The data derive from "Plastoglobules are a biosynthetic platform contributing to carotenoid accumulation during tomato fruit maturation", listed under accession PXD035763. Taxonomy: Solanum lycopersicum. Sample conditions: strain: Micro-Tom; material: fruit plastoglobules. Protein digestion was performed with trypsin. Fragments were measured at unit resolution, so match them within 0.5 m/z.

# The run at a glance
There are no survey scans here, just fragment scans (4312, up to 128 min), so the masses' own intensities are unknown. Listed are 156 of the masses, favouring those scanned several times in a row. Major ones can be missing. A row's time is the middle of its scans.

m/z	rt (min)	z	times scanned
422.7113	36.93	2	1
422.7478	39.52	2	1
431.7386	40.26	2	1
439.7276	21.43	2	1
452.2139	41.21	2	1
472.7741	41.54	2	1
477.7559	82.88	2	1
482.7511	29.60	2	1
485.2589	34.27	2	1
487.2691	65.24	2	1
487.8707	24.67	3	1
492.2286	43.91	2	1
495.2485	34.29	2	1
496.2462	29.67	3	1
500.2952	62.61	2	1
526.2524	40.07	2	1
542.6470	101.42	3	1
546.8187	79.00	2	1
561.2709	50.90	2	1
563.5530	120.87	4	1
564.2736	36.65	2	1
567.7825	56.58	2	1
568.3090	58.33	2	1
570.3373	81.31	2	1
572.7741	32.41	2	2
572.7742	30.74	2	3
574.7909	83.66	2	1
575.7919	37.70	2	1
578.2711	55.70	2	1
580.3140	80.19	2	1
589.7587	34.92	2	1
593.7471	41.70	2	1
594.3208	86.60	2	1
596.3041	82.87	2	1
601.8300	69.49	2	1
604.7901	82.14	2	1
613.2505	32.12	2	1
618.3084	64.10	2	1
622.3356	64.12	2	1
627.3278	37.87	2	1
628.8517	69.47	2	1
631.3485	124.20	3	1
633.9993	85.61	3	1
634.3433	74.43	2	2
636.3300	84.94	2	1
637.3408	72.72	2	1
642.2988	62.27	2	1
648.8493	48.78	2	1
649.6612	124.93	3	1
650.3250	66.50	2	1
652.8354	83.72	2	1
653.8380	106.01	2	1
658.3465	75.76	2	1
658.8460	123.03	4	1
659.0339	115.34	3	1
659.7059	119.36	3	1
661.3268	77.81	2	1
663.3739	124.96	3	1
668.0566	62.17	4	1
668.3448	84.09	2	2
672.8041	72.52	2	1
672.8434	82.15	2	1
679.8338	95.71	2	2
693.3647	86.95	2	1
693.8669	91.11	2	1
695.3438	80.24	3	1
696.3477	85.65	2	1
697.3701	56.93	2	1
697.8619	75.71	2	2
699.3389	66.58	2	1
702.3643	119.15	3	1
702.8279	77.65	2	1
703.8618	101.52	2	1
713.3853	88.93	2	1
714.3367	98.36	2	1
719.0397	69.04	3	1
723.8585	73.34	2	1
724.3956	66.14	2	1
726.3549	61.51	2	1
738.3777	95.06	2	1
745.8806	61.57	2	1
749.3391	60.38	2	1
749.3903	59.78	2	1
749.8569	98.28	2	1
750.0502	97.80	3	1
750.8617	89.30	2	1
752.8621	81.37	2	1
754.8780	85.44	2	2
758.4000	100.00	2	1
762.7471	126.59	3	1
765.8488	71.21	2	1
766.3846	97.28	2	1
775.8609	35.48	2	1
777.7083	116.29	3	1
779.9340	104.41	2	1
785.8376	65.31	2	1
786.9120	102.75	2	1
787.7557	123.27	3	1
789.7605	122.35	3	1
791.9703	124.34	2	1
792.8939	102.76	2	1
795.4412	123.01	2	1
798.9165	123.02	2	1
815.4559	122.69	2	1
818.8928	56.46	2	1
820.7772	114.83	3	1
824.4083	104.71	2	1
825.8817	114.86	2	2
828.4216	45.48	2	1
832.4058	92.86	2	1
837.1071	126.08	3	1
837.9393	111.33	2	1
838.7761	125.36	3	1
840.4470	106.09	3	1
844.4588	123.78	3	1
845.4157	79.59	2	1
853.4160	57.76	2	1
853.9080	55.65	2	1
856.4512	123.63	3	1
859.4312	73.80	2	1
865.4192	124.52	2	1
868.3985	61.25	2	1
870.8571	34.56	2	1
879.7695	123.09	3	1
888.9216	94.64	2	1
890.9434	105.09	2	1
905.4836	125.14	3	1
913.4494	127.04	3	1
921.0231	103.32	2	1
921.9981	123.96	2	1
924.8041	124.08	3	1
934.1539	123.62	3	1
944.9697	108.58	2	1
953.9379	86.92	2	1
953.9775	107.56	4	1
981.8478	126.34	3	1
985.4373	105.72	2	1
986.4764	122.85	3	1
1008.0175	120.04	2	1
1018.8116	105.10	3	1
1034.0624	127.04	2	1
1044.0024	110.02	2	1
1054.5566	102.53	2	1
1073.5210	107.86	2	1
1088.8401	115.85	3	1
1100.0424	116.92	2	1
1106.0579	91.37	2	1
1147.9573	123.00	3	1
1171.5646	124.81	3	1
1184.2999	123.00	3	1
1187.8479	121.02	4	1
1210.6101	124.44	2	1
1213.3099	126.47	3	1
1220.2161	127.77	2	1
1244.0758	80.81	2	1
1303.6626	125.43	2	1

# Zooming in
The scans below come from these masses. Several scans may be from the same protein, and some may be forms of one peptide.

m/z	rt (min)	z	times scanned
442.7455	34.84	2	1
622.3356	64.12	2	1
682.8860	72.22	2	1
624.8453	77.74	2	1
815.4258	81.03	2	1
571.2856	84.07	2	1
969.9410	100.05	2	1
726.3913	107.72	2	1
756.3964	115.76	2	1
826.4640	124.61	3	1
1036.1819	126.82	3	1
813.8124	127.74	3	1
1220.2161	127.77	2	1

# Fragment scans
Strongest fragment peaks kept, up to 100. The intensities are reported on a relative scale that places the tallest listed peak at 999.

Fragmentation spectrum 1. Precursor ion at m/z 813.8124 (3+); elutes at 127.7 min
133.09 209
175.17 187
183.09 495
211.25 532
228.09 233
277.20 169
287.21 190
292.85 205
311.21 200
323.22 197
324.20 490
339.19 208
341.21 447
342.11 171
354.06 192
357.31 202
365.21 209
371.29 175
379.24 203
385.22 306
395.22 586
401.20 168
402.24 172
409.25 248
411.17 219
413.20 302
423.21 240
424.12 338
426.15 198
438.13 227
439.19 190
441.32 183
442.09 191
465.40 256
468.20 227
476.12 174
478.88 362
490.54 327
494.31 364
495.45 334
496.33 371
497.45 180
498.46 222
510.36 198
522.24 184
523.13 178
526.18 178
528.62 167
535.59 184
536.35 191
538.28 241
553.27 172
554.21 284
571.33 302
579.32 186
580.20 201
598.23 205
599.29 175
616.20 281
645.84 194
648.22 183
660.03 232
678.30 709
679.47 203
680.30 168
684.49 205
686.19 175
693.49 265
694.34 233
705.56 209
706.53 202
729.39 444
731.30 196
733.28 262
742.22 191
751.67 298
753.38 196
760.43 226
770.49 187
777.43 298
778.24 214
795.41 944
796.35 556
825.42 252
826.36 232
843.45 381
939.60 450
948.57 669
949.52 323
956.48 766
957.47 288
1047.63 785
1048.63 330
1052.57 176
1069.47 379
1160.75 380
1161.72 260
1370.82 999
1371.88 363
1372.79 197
Fragment annotation:
ion	m/z
y(3)+ +FTK	395.22
y(5)++ +LI	311.21
y(6)+ +G	678.30
y(7)+ +V	777.43
y(9)+ +GN	948.57
y(10)+ +V	1047.63
y(11)+ +L	1160.75
y(13)+ +PL	1370.82
y(13)++	686.19
b(4)+	402.24
b(6)+ +TI	616.20
b(7)+ +L	729.39
b(8)+ +N	843.45
b(9)+ +L	956.48
b(10)+ +I	1069.47
y(7)-NH3+	760.43
b(8)-H2O+	825.42
b(10)-NH3+	1052.57
y(6)+ isotope	679.47
y(9)+ isotope	949.52
b(9)+ isotope	957.47
y(10)+ isotope	1048.63
y(11)+ isotope	1161.72
y(13)+ isotope	1371.88
ID: TGNETILNLIPLLVGNVGLIFTK (confidence 0.99)
From: 60S acidic ribosomal protein P0 (LOC101261521, A0A3Q7HH02)

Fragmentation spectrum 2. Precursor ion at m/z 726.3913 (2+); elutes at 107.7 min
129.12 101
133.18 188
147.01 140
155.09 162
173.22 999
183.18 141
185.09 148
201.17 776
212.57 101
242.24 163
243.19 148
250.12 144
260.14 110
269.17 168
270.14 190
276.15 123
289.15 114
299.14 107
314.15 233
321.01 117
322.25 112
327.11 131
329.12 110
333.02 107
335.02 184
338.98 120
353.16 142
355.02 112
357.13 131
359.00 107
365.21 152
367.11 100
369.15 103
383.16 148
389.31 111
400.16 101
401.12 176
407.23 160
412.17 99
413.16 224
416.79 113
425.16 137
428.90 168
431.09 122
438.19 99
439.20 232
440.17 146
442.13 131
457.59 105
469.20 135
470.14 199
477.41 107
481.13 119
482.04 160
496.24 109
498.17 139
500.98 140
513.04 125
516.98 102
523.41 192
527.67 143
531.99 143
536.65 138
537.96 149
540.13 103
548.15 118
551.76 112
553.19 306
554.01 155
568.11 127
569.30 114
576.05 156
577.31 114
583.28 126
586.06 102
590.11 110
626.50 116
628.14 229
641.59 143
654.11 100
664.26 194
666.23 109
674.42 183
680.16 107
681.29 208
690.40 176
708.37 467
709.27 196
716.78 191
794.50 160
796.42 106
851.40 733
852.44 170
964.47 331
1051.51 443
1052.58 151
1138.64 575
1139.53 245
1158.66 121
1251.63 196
Fragment annotation:
ion	m/z
y(1)+ +K	147.01
y(2)+ +E	276.15
y(3)+ +Y	439.20
y(4)+ +N	553.19
y(5)+ +Q	681.29
y(6)+ +L	794.50
y(7)+ +G	851.40
y(8)+ +L	964.47
y(9)+ +S	1051.51
y(10)+ +S	1138.64
y(11)+ +L	1251.63
y(11)++	626.50
b(2)+ +SL	201.17
b(3)+ +L	314.15
b(4)+ +S	401.12
y(1)-H2O+	129.12
y(5)-NH3+	664.26
b(2)-H2O+	183.18
b(4)-H2O+	383.16
b(5)-H2O+	470.14
b(6)-H2O+	583.28
a(2)+	173.22
y(7)+ isotope	852.44
y(9)+ isotope	1052.58
y(10)+ isotope	1139.53
ID: SLLSSLGLQNYEK (confidence 0.99)
From: SAM domain-containing protein (A0A3Q7FK03)

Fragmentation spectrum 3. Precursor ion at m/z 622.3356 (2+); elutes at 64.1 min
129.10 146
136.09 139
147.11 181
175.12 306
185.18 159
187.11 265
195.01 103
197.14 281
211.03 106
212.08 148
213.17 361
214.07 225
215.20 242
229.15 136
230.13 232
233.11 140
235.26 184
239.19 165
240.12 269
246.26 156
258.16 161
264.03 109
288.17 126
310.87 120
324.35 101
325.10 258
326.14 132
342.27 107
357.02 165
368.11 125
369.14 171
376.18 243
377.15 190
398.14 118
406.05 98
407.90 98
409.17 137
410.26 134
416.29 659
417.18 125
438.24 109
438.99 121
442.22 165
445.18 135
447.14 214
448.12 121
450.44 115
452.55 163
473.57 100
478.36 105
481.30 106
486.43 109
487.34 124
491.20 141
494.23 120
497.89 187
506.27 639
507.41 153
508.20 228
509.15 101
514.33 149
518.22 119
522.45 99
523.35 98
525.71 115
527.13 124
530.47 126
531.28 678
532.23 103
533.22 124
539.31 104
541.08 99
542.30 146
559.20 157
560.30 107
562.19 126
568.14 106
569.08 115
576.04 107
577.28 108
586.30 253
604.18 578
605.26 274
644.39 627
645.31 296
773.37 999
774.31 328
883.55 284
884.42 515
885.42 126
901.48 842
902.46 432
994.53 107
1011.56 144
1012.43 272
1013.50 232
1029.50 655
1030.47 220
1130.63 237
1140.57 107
Fragment annotation:
ion	m/z
y(1)+ +R	175.12
y(2)+ +L	288.17
y(3)+ +Q	416.29
y(4)+ +D	531.28
y(5)+ +I	644.39
y(6)+ +E	773.37
y(7)+ +Q	901.48
y(8)+ +Q	1029.50
y(9)+ +T	1130.63
b(2)+ +LT	215.20
y(7)-NH3+	884.42
y(8)-H2O+	1011.56
b(2)-H2O+	197.14
b(3)-H2O+	325.10
a(2)+	187.11
y(3)+ isotope	417.18
y(4)+ isotope	532.23
y(5)+ isotope	645.31
y(6)+ isotope	774.31
y(7)-NH3+ isotope	885.42
y(7)+ isotope	902.46
y(8)+ isotope	1030.47
ID: LTQQEIDQLR (confidence 0.99)
From: NADP-dependent oxidoreductase domain-containing protein (LOC101252603, A0A3Q7HCH3)

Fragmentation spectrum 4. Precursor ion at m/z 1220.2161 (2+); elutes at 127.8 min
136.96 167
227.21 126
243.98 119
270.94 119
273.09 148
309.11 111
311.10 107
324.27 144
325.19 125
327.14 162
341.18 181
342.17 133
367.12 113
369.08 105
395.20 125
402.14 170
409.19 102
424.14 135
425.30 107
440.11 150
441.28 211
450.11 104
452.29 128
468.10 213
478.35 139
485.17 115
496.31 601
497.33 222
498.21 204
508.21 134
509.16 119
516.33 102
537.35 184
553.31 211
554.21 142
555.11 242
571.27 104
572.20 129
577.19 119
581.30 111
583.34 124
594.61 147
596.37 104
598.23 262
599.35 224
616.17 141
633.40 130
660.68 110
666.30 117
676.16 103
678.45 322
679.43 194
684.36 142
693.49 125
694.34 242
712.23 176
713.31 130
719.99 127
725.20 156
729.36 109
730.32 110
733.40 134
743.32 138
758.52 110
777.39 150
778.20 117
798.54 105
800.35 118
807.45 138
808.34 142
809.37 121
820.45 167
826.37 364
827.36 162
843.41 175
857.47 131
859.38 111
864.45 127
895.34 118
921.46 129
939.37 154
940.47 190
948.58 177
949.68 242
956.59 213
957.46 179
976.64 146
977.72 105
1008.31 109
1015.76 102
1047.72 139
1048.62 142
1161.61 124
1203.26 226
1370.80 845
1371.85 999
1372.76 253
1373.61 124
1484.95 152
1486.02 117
The same neutral mass as scan 1, at another charge and at about the same time. The peaks in common include that scan's b(8)+, b(9)+, y(3)+, y(6)+, y(7)+, y(9)+, y(10)+ and y(13)+.
Fragment annotation:
ion	m/z
y(3)+ +FTK	395.20
y(4)+ +I	508.21
y(6)+ +GL	678.45
y(7)+ +V	777.39
y(9)+ +GN	948.58
y(10)+ +V	1047.72
y(13)+ +PLL	1370.80
b(3)+ +TGN	273.09
b(4)+ +E	402.14
b(6)+ +TI	616.17
b(7)+ +L	729.36
b(8)+ +N	843.41
b(9)+ +L	956.59
b(5)-H2O+	485.17
b(6)-H2O+	598.23
b(7)-NH3+	712.23
b(8)-NH3+	826.37
b(9)-NH3+	939.37
b(8)-NH3+ isotope	827.36
ID: TGNETILNLIPLLVGNVGLIFTK (confidence 0.99)
From: 60S acidic ribosomal protein P0 (LOC101261521, A0A3Q7HH02)

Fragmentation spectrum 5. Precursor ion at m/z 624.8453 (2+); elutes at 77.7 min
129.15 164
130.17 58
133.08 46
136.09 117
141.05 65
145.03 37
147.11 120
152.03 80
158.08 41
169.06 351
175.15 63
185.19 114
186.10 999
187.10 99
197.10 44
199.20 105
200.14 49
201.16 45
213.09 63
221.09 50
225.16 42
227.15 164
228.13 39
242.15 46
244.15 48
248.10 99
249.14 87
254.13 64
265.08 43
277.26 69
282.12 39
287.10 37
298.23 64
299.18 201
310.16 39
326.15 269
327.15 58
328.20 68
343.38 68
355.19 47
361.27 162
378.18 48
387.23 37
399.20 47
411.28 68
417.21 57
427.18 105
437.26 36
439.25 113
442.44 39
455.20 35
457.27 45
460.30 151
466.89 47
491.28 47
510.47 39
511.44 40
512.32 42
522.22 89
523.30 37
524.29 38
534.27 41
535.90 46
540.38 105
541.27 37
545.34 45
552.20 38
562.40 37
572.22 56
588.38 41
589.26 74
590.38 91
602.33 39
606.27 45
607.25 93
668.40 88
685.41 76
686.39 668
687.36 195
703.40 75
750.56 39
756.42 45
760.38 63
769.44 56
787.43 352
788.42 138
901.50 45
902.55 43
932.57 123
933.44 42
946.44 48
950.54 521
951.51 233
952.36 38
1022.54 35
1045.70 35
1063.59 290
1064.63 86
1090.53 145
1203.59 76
Fragment annotation:
ion	m/z
y(1)+ +K	147.11
y(2)+ +T	248.10
y(3)+ +L	361.27
y(4)+ +V	460.30
y(5)+ +E	589.26
y(6)+ +P	686.39
y(7)+ +T	787.43
y(8)+ +Y	950.54
y(9)+ +I	1063.59
b(2)+ +GQ	186.10
b(3)+ +I	299.18
y(1)-H2O+	129.15
y(6)-H2O+	668.40
y(7)-H2O+	769.44
y(8)-H2O+	932.57
b(2)-NH3+	169.06
b(3)-NH3+	282.12
b(5)-H2O+	545.34
a(2)+	158.08
Imm-Y	136.09
y(6)+ isotope	687.36
y(7)+ isotope	788.42
y(8)+ isotope	951.51
y(9)+ isotope	1064.63
ID: GQIYTPEVLTK (confidence 0.99)
From: NADP-dependent oxidoreductase domain-containing protein (LOC101252603, A0A3Q7HCH3)

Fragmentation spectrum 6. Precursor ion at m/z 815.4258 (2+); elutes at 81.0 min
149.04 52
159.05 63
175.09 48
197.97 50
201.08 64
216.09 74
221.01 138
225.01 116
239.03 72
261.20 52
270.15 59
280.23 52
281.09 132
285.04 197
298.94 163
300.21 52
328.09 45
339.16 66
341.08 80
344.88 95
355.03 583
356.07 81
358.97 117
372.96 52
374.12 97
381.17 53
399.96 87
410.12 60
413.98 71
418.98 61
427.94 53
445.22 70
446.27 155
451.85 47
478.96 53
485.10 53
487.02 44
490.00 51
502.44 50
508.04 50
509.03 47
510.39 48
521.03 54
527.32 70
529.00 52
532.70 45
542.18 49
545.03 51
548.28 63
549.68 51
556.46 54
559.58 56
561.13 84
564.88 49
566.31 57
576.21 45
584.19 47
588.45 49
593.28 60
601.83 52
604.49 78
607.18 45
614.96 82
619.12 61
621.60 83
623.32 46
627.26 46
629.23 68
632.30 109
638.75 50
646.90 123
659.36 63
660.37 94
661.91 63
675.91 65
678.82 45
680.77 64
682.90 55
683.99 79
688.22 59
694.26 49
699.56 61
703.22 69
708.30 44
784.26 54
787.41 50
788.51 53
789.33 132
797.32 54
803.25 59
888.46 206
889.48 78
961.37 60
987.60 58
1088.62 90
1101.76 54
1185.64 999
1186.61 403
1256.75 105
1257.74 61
Fragment annotation:
ion	m/z
y(1)+ +R	175.09
y(4)+ +LGT	446.27
y(5)+ +D	561.13
y(6)+ +V	660.37
y(7)+ +E	789.33
y(8)+ +V	888.46
y(9)+ +V	987.60
y(10)+ +T	1088.62
y(11)+ +P	1185.64
y(12)+ +A	1256.75
b(2)+ +AS	159.05
b(4)+ +SQ	374.12
b(5)+ +A	445.22
b(6)+ +P	542.18
y(8)+ isotope	889.48
y(11)+ isotope	1186.61
y(12)+ isotope	1257.74
ID: ASSQAPTVVEVDLGTR (confidence 0.99)
From: 3-dehydroquinate synthase, chloroplastic (DHQS, Q8RU74)

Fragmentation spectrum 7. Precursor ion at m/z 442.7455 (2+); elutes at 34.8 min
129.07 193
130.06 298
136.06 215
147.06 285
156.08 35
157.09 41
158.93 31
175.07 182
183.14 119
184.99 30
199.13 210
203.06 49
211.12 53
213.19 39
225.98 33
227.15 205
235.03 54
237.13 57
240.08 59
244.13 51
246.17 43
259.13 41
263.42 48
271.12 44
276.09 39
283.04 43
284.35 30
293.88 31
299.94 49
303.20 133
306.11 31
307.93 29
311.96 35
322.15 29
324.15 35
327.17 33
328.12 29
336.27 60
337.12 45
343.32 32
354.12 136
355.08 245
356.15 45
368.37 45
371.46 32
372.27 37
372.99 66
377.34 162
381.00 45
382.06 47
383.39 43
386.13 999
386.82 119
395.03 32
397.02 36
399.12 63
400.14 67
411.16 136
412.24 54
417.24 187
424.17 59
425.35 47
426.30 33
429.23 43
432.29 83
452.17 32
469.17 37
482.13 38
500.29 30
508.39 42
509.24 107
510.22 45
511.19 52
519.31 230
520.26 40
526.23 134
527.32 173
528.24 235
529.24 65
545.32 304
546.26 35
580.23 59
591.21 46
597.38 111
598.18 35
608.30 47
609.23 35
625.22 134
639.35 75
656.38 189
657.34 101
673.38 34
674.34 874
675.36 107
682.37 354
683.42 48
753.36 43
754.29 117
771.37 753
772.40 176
Fragment annotation:
ion	m/z
y(1)+ +K	147.06
y(2)+ +V	246.17
y(3)+ +G	303.20
y(4)+ +N	417.24
y(5)+ +Q	545.32
y(6)+ +E	674.34
y(7)+ +P	771.37
y(7)++	386.13
b(2)+ +LP	211.12
b(6)+	639.35
y(1)-H2O+	129.07
y(1)-NH3+	130.06
y(5)-H2O+	527.32
y(5)-NH3+	528.24
y(6)-H2O+	656.38
y(7)-H2O+	753.36
b(3)-H2O+	322.15
a(2)+	183.14
y(5)-NH3+ isotope	529.24
y(5)+ isotope	546.26
y(6)+ isotope	675.36
y(7)+ isotope	772.40
ID: LPEQNGVK (confidence 0.99)
From: NADP-dependent oxidoreductase domain-containing protein (LOC101252603, A0A3Q7HCH3)

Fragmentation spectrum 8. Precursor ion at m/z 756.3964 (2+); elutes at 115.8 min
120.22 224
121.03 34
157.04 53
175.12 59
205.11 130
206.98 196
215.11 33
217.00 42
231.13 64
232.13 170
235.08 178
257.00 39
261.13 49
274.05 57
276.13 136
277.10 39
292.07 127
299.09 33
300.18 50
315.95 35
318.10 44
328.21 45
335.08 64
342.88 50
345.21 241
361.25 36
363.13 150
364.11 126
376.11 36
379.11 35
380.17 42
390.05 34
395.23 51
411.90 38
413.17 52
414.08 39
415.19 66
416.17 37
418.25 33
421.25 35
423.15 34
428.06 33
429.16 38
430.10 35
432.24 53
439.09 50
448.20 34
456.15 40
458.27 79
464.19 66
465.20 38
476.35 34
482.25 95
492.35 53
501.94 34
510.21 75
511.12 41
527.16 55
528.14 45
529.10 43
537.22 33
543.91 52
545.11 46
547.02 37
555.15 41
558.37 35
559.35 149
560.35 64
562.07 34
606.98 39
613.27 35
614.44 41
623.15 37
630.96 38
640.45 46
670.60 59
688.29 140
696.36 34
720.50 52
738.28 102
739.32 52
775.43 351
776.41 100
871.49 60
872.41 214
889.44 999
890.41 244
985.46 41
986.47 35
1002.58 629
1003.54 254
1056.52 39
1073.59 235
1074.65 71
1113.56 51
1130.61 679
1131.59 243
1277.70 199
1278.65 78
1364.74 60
Fragment annotation:
ion	m/z
y(1)+ +R	175.12
y(2)+ +G	232.13
y(3)+ +L	345.21
y(4)+ +L	458.27
y(5)+ +T	559.35
y(6)+ +E	688.29
y(7)+ +S	775.43
y(8)+ +N	889.44
y(9)+ +I	1002.58
y(10)+ +A	1073.59
y(11)+ +G	1130.61
y(12)+ +F	1277.70
y(13)+ +S	1364.74
b(2)+ +FS	235.08
b(5)+ +FGA	510.21
y(2)-NH3+	215.11
y(3)-NH3+	328.21
y(8)-H2O+	871.49
y(8)-NH3+	872.41
y(10)-NH3+	1056.52
y(11)-NH3+	1113.56
b(2)-H2O+	217.00
b(4)-H2O+	421.25
a(2)+	206.98
a(5)+	482.25
y(5)+ isotope	560.35
y(7)+ isotope	776.41
y(8)+ isotope	890.41
y(9)+ isotope	1003.54
y(10)+ isotope	1074.65
y(11)+ isotope	1131.59
y(12)+ isotope	1278.65
ID: FSFGAINSETLLGR (confidence 0.99)
From: NADP-dependent oxidoreductase domain-containing protein (LOC101252603, A0A3Q7HCH3)

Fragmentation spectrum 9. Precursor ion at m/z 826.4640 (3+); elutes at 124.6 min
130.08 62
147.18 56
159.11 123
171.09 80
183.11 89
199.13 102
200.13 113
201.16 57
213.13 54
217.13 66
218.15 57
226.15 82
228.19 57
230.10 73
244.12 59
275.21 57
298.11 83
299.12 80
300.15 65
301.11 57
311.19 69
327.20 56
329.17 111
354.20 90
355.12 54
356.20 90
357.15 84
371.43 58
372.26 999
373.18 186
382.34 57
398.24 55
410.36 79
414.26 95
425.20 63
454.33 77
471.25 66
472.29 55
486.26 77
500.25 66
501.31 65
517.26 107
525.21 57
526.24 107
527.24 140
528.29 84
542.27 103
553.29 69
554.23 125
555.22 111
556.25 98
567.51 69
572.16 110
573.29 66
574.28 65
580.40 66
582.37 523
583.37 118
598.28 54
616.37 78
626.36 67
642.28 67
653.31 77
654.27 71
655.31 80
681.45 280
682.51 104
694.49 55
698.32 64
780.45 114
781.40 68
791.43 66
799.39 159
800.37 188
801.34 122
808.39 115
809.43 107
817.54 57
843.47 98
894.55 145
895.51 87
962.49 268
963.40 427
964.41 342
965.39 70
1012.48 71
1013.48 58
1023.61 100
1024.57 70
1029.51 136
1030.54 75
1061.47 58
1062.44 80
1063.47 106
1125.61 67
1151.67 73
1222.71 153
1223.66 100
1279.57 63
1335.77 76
Fragment annotation:
ion	m/z
y(1)+ +K	147.18
y(3)+ +GA	275.21
y(4)+ +P	372.26
y(6)+ +PI	582.37
y(7)+ +V	681.45
y(8)+ +V	780.45
y(9)+ +N	894.55
y(10)+ +E	1023.61
y(11)+ +Q	1151.67
y(12)+ +A	1222.71
y(13)+ +I	1335.77
b(5)+	517.26
b(6)+ +V	616.37
b(8)+ +LN	843.47
b(9)+ +W	1029.51
y(1)-NH3+	130.08
y(2)-H2O+	200.13
y(4)-H2O+	354.20
b(2)-H2O+	171.09
b(5)-NH3+	500.25
b(6)-H2O+	598.28
b(9)-NH3+	1012.48
b(10)-NH3+	1125.61
Imm-W	159.11
y(4)+ isotope	373.18
y(6)+ isotope	583.37
y(7)+ isotope	682.51
y(8)+ isotope	781.40
y(9)+ isotope	895.51
b(9)-NH3+ isotope	1013.48
y(10)+ isotope	1024.57
y(12)+ isotope	1223.66
ID: TSTQVVLNWLIAQENVVPIPGAK (confidence 0.98)
From: NADP-dependent oxidoreductase domain-containing protein (LOC101252603, A0A3Q7HCH3)

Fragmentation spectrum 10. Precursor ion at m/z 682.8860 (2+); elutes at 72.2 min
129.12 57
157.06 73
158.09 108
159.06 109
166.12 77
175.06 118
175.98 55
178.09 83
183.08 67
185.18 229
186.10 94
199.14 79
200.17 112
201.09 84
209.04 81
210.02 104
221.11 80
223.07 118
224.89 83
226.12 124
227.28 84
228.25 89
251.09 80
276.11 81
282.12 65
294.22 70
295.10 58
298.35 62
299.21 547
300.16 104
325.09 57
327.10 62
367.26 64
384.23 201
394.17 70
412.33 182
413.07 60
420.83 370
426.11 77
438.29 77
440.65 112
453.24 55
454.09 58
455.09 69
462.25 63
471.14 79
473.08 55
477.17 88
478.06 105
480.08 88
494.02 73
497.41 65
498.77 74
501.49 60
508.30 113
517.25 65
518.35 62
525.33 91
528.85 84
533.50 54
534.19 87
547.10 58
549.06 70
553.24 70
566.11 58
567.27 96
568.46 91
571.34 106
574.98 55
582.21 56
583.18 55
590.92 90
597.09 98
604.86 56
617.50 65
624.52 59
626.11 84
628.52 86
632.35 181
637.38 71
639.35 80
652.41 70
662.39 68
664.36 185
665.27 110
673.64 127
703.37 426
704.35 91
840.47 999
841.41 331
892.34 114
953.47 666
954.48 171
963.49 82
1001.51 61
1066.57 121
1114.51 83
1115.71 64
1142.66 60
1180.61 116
Fragment annotation:
ion	m/z
y(1)+ +R	175.06
y(2)+ +T	276.11
y(5)+ +NEL	632.35
y(6)+ +A	703.37
y(7)+ +H	840.47
y(7)++	420.83
y(8)+ +L	953.47
y(8)++	477.17
y(9)+ +I	1066.57
y(10)+ +N	1180.61
y(10)++	590.92
b(2)+ +LA	185.18
b(3)+ +N	299.21
b(4)+ +I	412.33
b(5)+ +L	525.33
b(6)+ +H	662.39
y(1)-NH3+	158.09
b(3)-NH3+	282.12
b(4)-H2O+	394.17
b(5)-NH3+	508.30
a(4)+	384.23
a(5)+	497.41
y(6)+ isotope	704.35
y(7)+ isotope	841.41
y(8)+ isotope	954.48
ID: LANILHANELTR (confidence 0.99)
From: Short-chain dehydrogenase TIC 32, chloroplastic (A0A3Q7FH53)

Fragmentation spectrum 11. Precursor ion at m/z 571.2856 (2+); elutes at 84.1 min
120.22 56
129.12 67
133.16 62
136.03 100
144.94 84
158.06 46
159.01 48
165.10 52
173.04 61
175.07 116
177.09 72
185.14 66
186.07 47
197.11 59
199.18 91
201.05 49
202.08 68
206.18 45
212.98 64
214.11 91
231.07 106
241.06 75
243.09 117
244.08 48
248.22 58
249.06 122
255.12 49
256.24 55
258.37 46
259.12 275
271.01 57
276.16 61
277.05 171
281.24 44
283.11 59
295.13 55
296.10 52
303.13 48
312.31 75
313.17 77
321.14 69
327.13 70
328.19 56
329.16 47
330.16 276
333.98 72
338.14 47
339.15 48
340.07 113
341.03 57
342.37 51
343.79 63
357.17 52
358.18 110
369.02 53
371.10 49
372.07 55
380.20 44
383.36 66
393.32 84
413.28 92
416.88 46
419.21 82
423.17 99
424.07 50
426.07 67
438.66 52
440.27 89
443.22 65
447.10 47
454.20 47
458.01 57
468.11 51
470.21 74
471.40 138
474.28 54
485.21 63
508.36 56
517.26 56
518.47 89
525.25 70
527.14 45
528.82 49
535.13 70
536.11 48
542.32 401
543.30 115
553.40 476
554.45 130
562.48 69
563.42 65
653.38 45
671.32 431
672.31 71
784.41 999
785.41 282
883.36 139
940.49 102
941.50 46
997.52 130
Fragment annotation:
ion	m/z
y(1)+ +R	175.07
y(2)+ +Y	338.14
y(3)+ +F	485.21
y(4)+ +G	542.32
y(5)+ +E	671.32
y(6)+ +L	784.41
y(7)+ +V	883.36
y(8)+ +G	940.49
y(9)+ +G	997.52
b(2)+ +SG	144.94
b(3)+ +G	202.08
b(4)+ +G	259.12
b(5)+ +V	358.18
y(1)-NH3+	158.06
y(2)-NH3+	321.14
y(4)-NH3+	525.25
y(5)-H2O+	653.38
b(4)-H2O+	241.06
b(5)-H2O+	340.07
a(4)+	231.07
a(5)+	330.16
Imm-Y	136.03
y(4)+ isotope	543.30
y(5)+ isotope	672.31
y(6)+ isotope	785.41
y(8)+ isotope	941.50
ID: SGGGVLEGFYR (confidence 0.99)
From: Complex III subunit 9 (LOC101258330, A0A3Q7IZ93)

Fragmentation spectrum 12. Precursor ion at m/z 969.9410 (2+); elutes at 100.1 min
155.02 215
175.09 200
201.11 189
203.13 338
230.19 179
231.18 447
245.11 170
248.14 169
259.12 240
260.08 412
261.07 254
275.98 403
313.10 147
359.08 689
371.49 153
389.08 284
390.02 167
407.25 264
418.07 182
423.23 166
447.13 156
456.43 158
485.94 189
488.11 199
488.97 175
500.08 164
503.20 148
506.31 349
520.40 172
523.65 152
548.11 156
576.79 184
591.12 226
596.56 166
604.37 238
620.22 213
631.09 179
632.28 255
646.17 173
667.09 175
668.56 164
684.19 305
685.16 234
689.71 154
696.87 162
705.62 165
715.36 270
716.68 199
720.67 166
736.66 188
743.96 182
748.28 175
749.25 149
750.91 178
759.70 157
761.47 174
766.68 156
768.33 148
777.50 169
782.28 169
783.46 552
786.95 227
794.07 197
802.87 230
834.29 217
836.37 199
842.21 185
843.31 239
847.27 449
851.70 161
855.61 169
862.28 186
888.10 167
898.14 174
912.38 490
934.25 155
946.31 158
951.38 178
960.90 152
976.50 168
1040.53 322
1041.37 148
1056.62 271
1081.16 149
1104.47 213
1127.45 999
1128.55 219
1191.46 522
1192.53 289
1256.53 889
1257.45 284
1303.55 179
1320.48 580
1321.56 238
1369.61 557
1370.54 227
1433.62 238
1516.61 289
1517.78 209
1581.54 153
Fragment annotation:
ion	m/z
y(1)+ +R	175.09
y(2)+ +T	275.98
y(3)+ +F	423.23
y(5)+ +NM[+15.9949]	684.19
y(6)+ +Y	847.27
y(7)+ +E	976.50
y(8)+ +Q	1104.47
y(9)+ +S	1191.46
y(10)+ +E	1320.48
y(11)+ +L	1433.62
b(2)+ +VM	231.18
b(3)+ +Q	359.08
b(4)+ +F	506.31
b(6)+ +LE	748.28
b(11)+	1369.61
b(12)+ +M[+15.9949]	1516.61
y(2)-NH3+	259.12
b(4)-H2O+	488.11
b(8)-NH3+	946.31
a(2)+	203.13
precursor-H2O++	960.90
y(9)+ isotope	1192.53
y(10)+ isotope	1321.56
b(11)+ isotope	1370.54
b(12)+ isotope	1517.78
ID: VMQFLESQEYNM[+15.9949]FTR (confidence 0.99)
From: ArsA/GET3 Anion-transporting ATPase-like domain-containing protein (A0A3Q7G1J1)

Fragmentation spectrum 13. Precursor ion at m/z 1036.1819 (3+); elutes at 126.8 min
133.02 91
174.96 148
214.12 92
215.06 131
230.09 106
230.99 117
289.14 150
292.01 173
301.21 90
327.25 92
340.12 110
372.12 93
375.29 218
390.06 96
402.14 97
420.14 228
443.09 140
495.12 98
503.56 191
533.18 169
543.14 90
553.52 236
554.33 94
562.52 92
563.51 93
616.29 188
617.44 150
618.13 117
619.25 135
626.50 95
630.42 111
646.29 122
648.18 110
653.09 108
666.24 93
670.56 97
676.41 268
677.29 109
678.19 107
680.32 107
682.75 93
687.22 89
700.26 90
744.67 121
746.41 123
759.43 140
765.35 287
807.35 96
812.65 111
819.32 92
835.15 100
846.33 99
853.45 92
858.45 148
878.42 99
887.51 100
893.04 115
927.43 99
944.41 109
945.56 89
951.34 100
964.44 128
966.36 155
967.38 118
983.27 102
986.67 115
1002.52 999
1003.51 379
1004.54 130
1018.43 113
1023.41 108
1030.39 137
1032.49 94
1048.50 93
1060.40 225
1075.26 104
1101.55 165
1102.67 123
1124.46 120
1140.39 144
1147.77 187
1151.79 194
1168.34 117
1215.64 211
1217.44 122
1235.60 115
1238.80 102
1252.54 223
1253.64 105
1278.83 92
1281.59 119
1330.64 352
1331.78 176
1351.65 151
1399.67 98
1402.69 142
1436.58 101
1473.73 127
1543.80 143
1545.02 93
Fragment annotation:
ion	m/z
y(1)+ +R	174.96
y(3)+ +SI	375.29
y(5)+ +LQ	616.29
y(7)+ +NQ	858.45
y(9)+ +GS	1002.52
y(10)+ +V	1101.55
y(11)+ +N	1215.64
y(12)+ +D	1330.64
y(15)+ +AAA	1543.80
y(17)++ +LV	878.42
b(2)+ +MC[+57.0215]	292.01
b(3)+ +Q	420.14
b(4)+ +L	533.18
b(5)+ +L	646.29
b(8)+ +DDF	1023.41
b(9)+ +T	1124.46
b(10)+ +Q	1252.54
b(11)+ +V	1351.65
b(15)++	853.45
y(8)-H2O+	927.43
b(3)-H2O+	402.14
precursor-H2O+++	1030.39
y(10)+ isotope	1102.67
b(10)+ isotope	1253.64
y(12)+ isotope	1331.78
ID: MC[+57.0215]QLLDDFTQVLVAAADNVGSNQLQSIR (confidence 0.99)
From: 60S acidic ribosomal protein P0 (LOC101261521, A0A3Q7HH02)

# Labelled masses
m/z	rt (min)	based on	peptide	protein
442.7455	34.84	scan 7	LPEQNGVK	NADP-dependent oxidoreductase domain-containing protein (A0A3Q7HCH3)
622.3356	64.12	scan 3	LTQQEIDQLR	NADP-dependent oxidoreductase domain-containing protein (A0A3Q7HCH3)
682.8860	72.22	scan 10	LANILHANELTR	Short-chain dehydrogenase TIC 32, chloroplastic (A0A3Q7FH53)
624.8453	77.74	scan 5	GQIYTPEVLTK	NADP-dependent oxidoreductase domain-containing protein (A0A3Q7HCH3)
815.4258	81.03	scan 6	ASSQAPTVVEVDLGTR	DHQS
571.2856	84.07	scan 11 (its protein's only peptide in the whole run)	SGGGVLEGFYR	Complex III subunit 9 (A0A3Q7IZ93) (rests on one peptide)
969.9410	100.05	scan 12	VMQFLESQEYNM[+15.9949]FTR	ArsA/GET3 Anion-transporting ATPase-like domain-containing protein (A0A3Q7G1J1)
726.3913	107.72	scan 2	SLLSSLGLQNYEK	SAM domain-containing protein (A0A3Q7FK03)
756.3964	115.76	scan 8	FSFGAINSETLLGR	NADP-dependent oxidoreductase domain-containing protein (A0A3Q7HCH3)
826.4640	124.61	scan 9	TSTQVVLNWLIAQENVVPIPGAK	NADP-dependent oxidoreductase domain-containing protein (A0A3Q7HCH3)
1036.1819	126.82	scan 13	MC[+57.0215]QLLDDFTQVLVAAADNVGSNQLQSIR	60S acidic ribosomal protein P0 (A0A3Q7HH02)
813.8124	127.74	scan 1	TGNETILNLIPLLVGNVGLIFTK	60S acidic ribosomal protein P0 (A0A3Q7HH02)
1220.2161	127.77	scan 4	TGNETILNLIPLLVGNVGLIFTK	60S acidic ribosomal protein P0 (A0A3Q7HH02)

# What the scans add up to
- Scans 1, 4 and 13: 2 peptides of 60S acidic ribosomal protein P0 (LOC101261521, A0A3Q7HH02). These scans cover residues 18-45 and 73-95 of its 321 residues.
- Scans 3, 5, 7, 8 and 9: 5 peptides of NADP-dependent oxidoreductase domain-containing protein (LOC101252603, A0A3Q7HCH3). These scans cover residues 105-118, 235-242, 278-288, 306-328 and 344-353 of its 370 residues.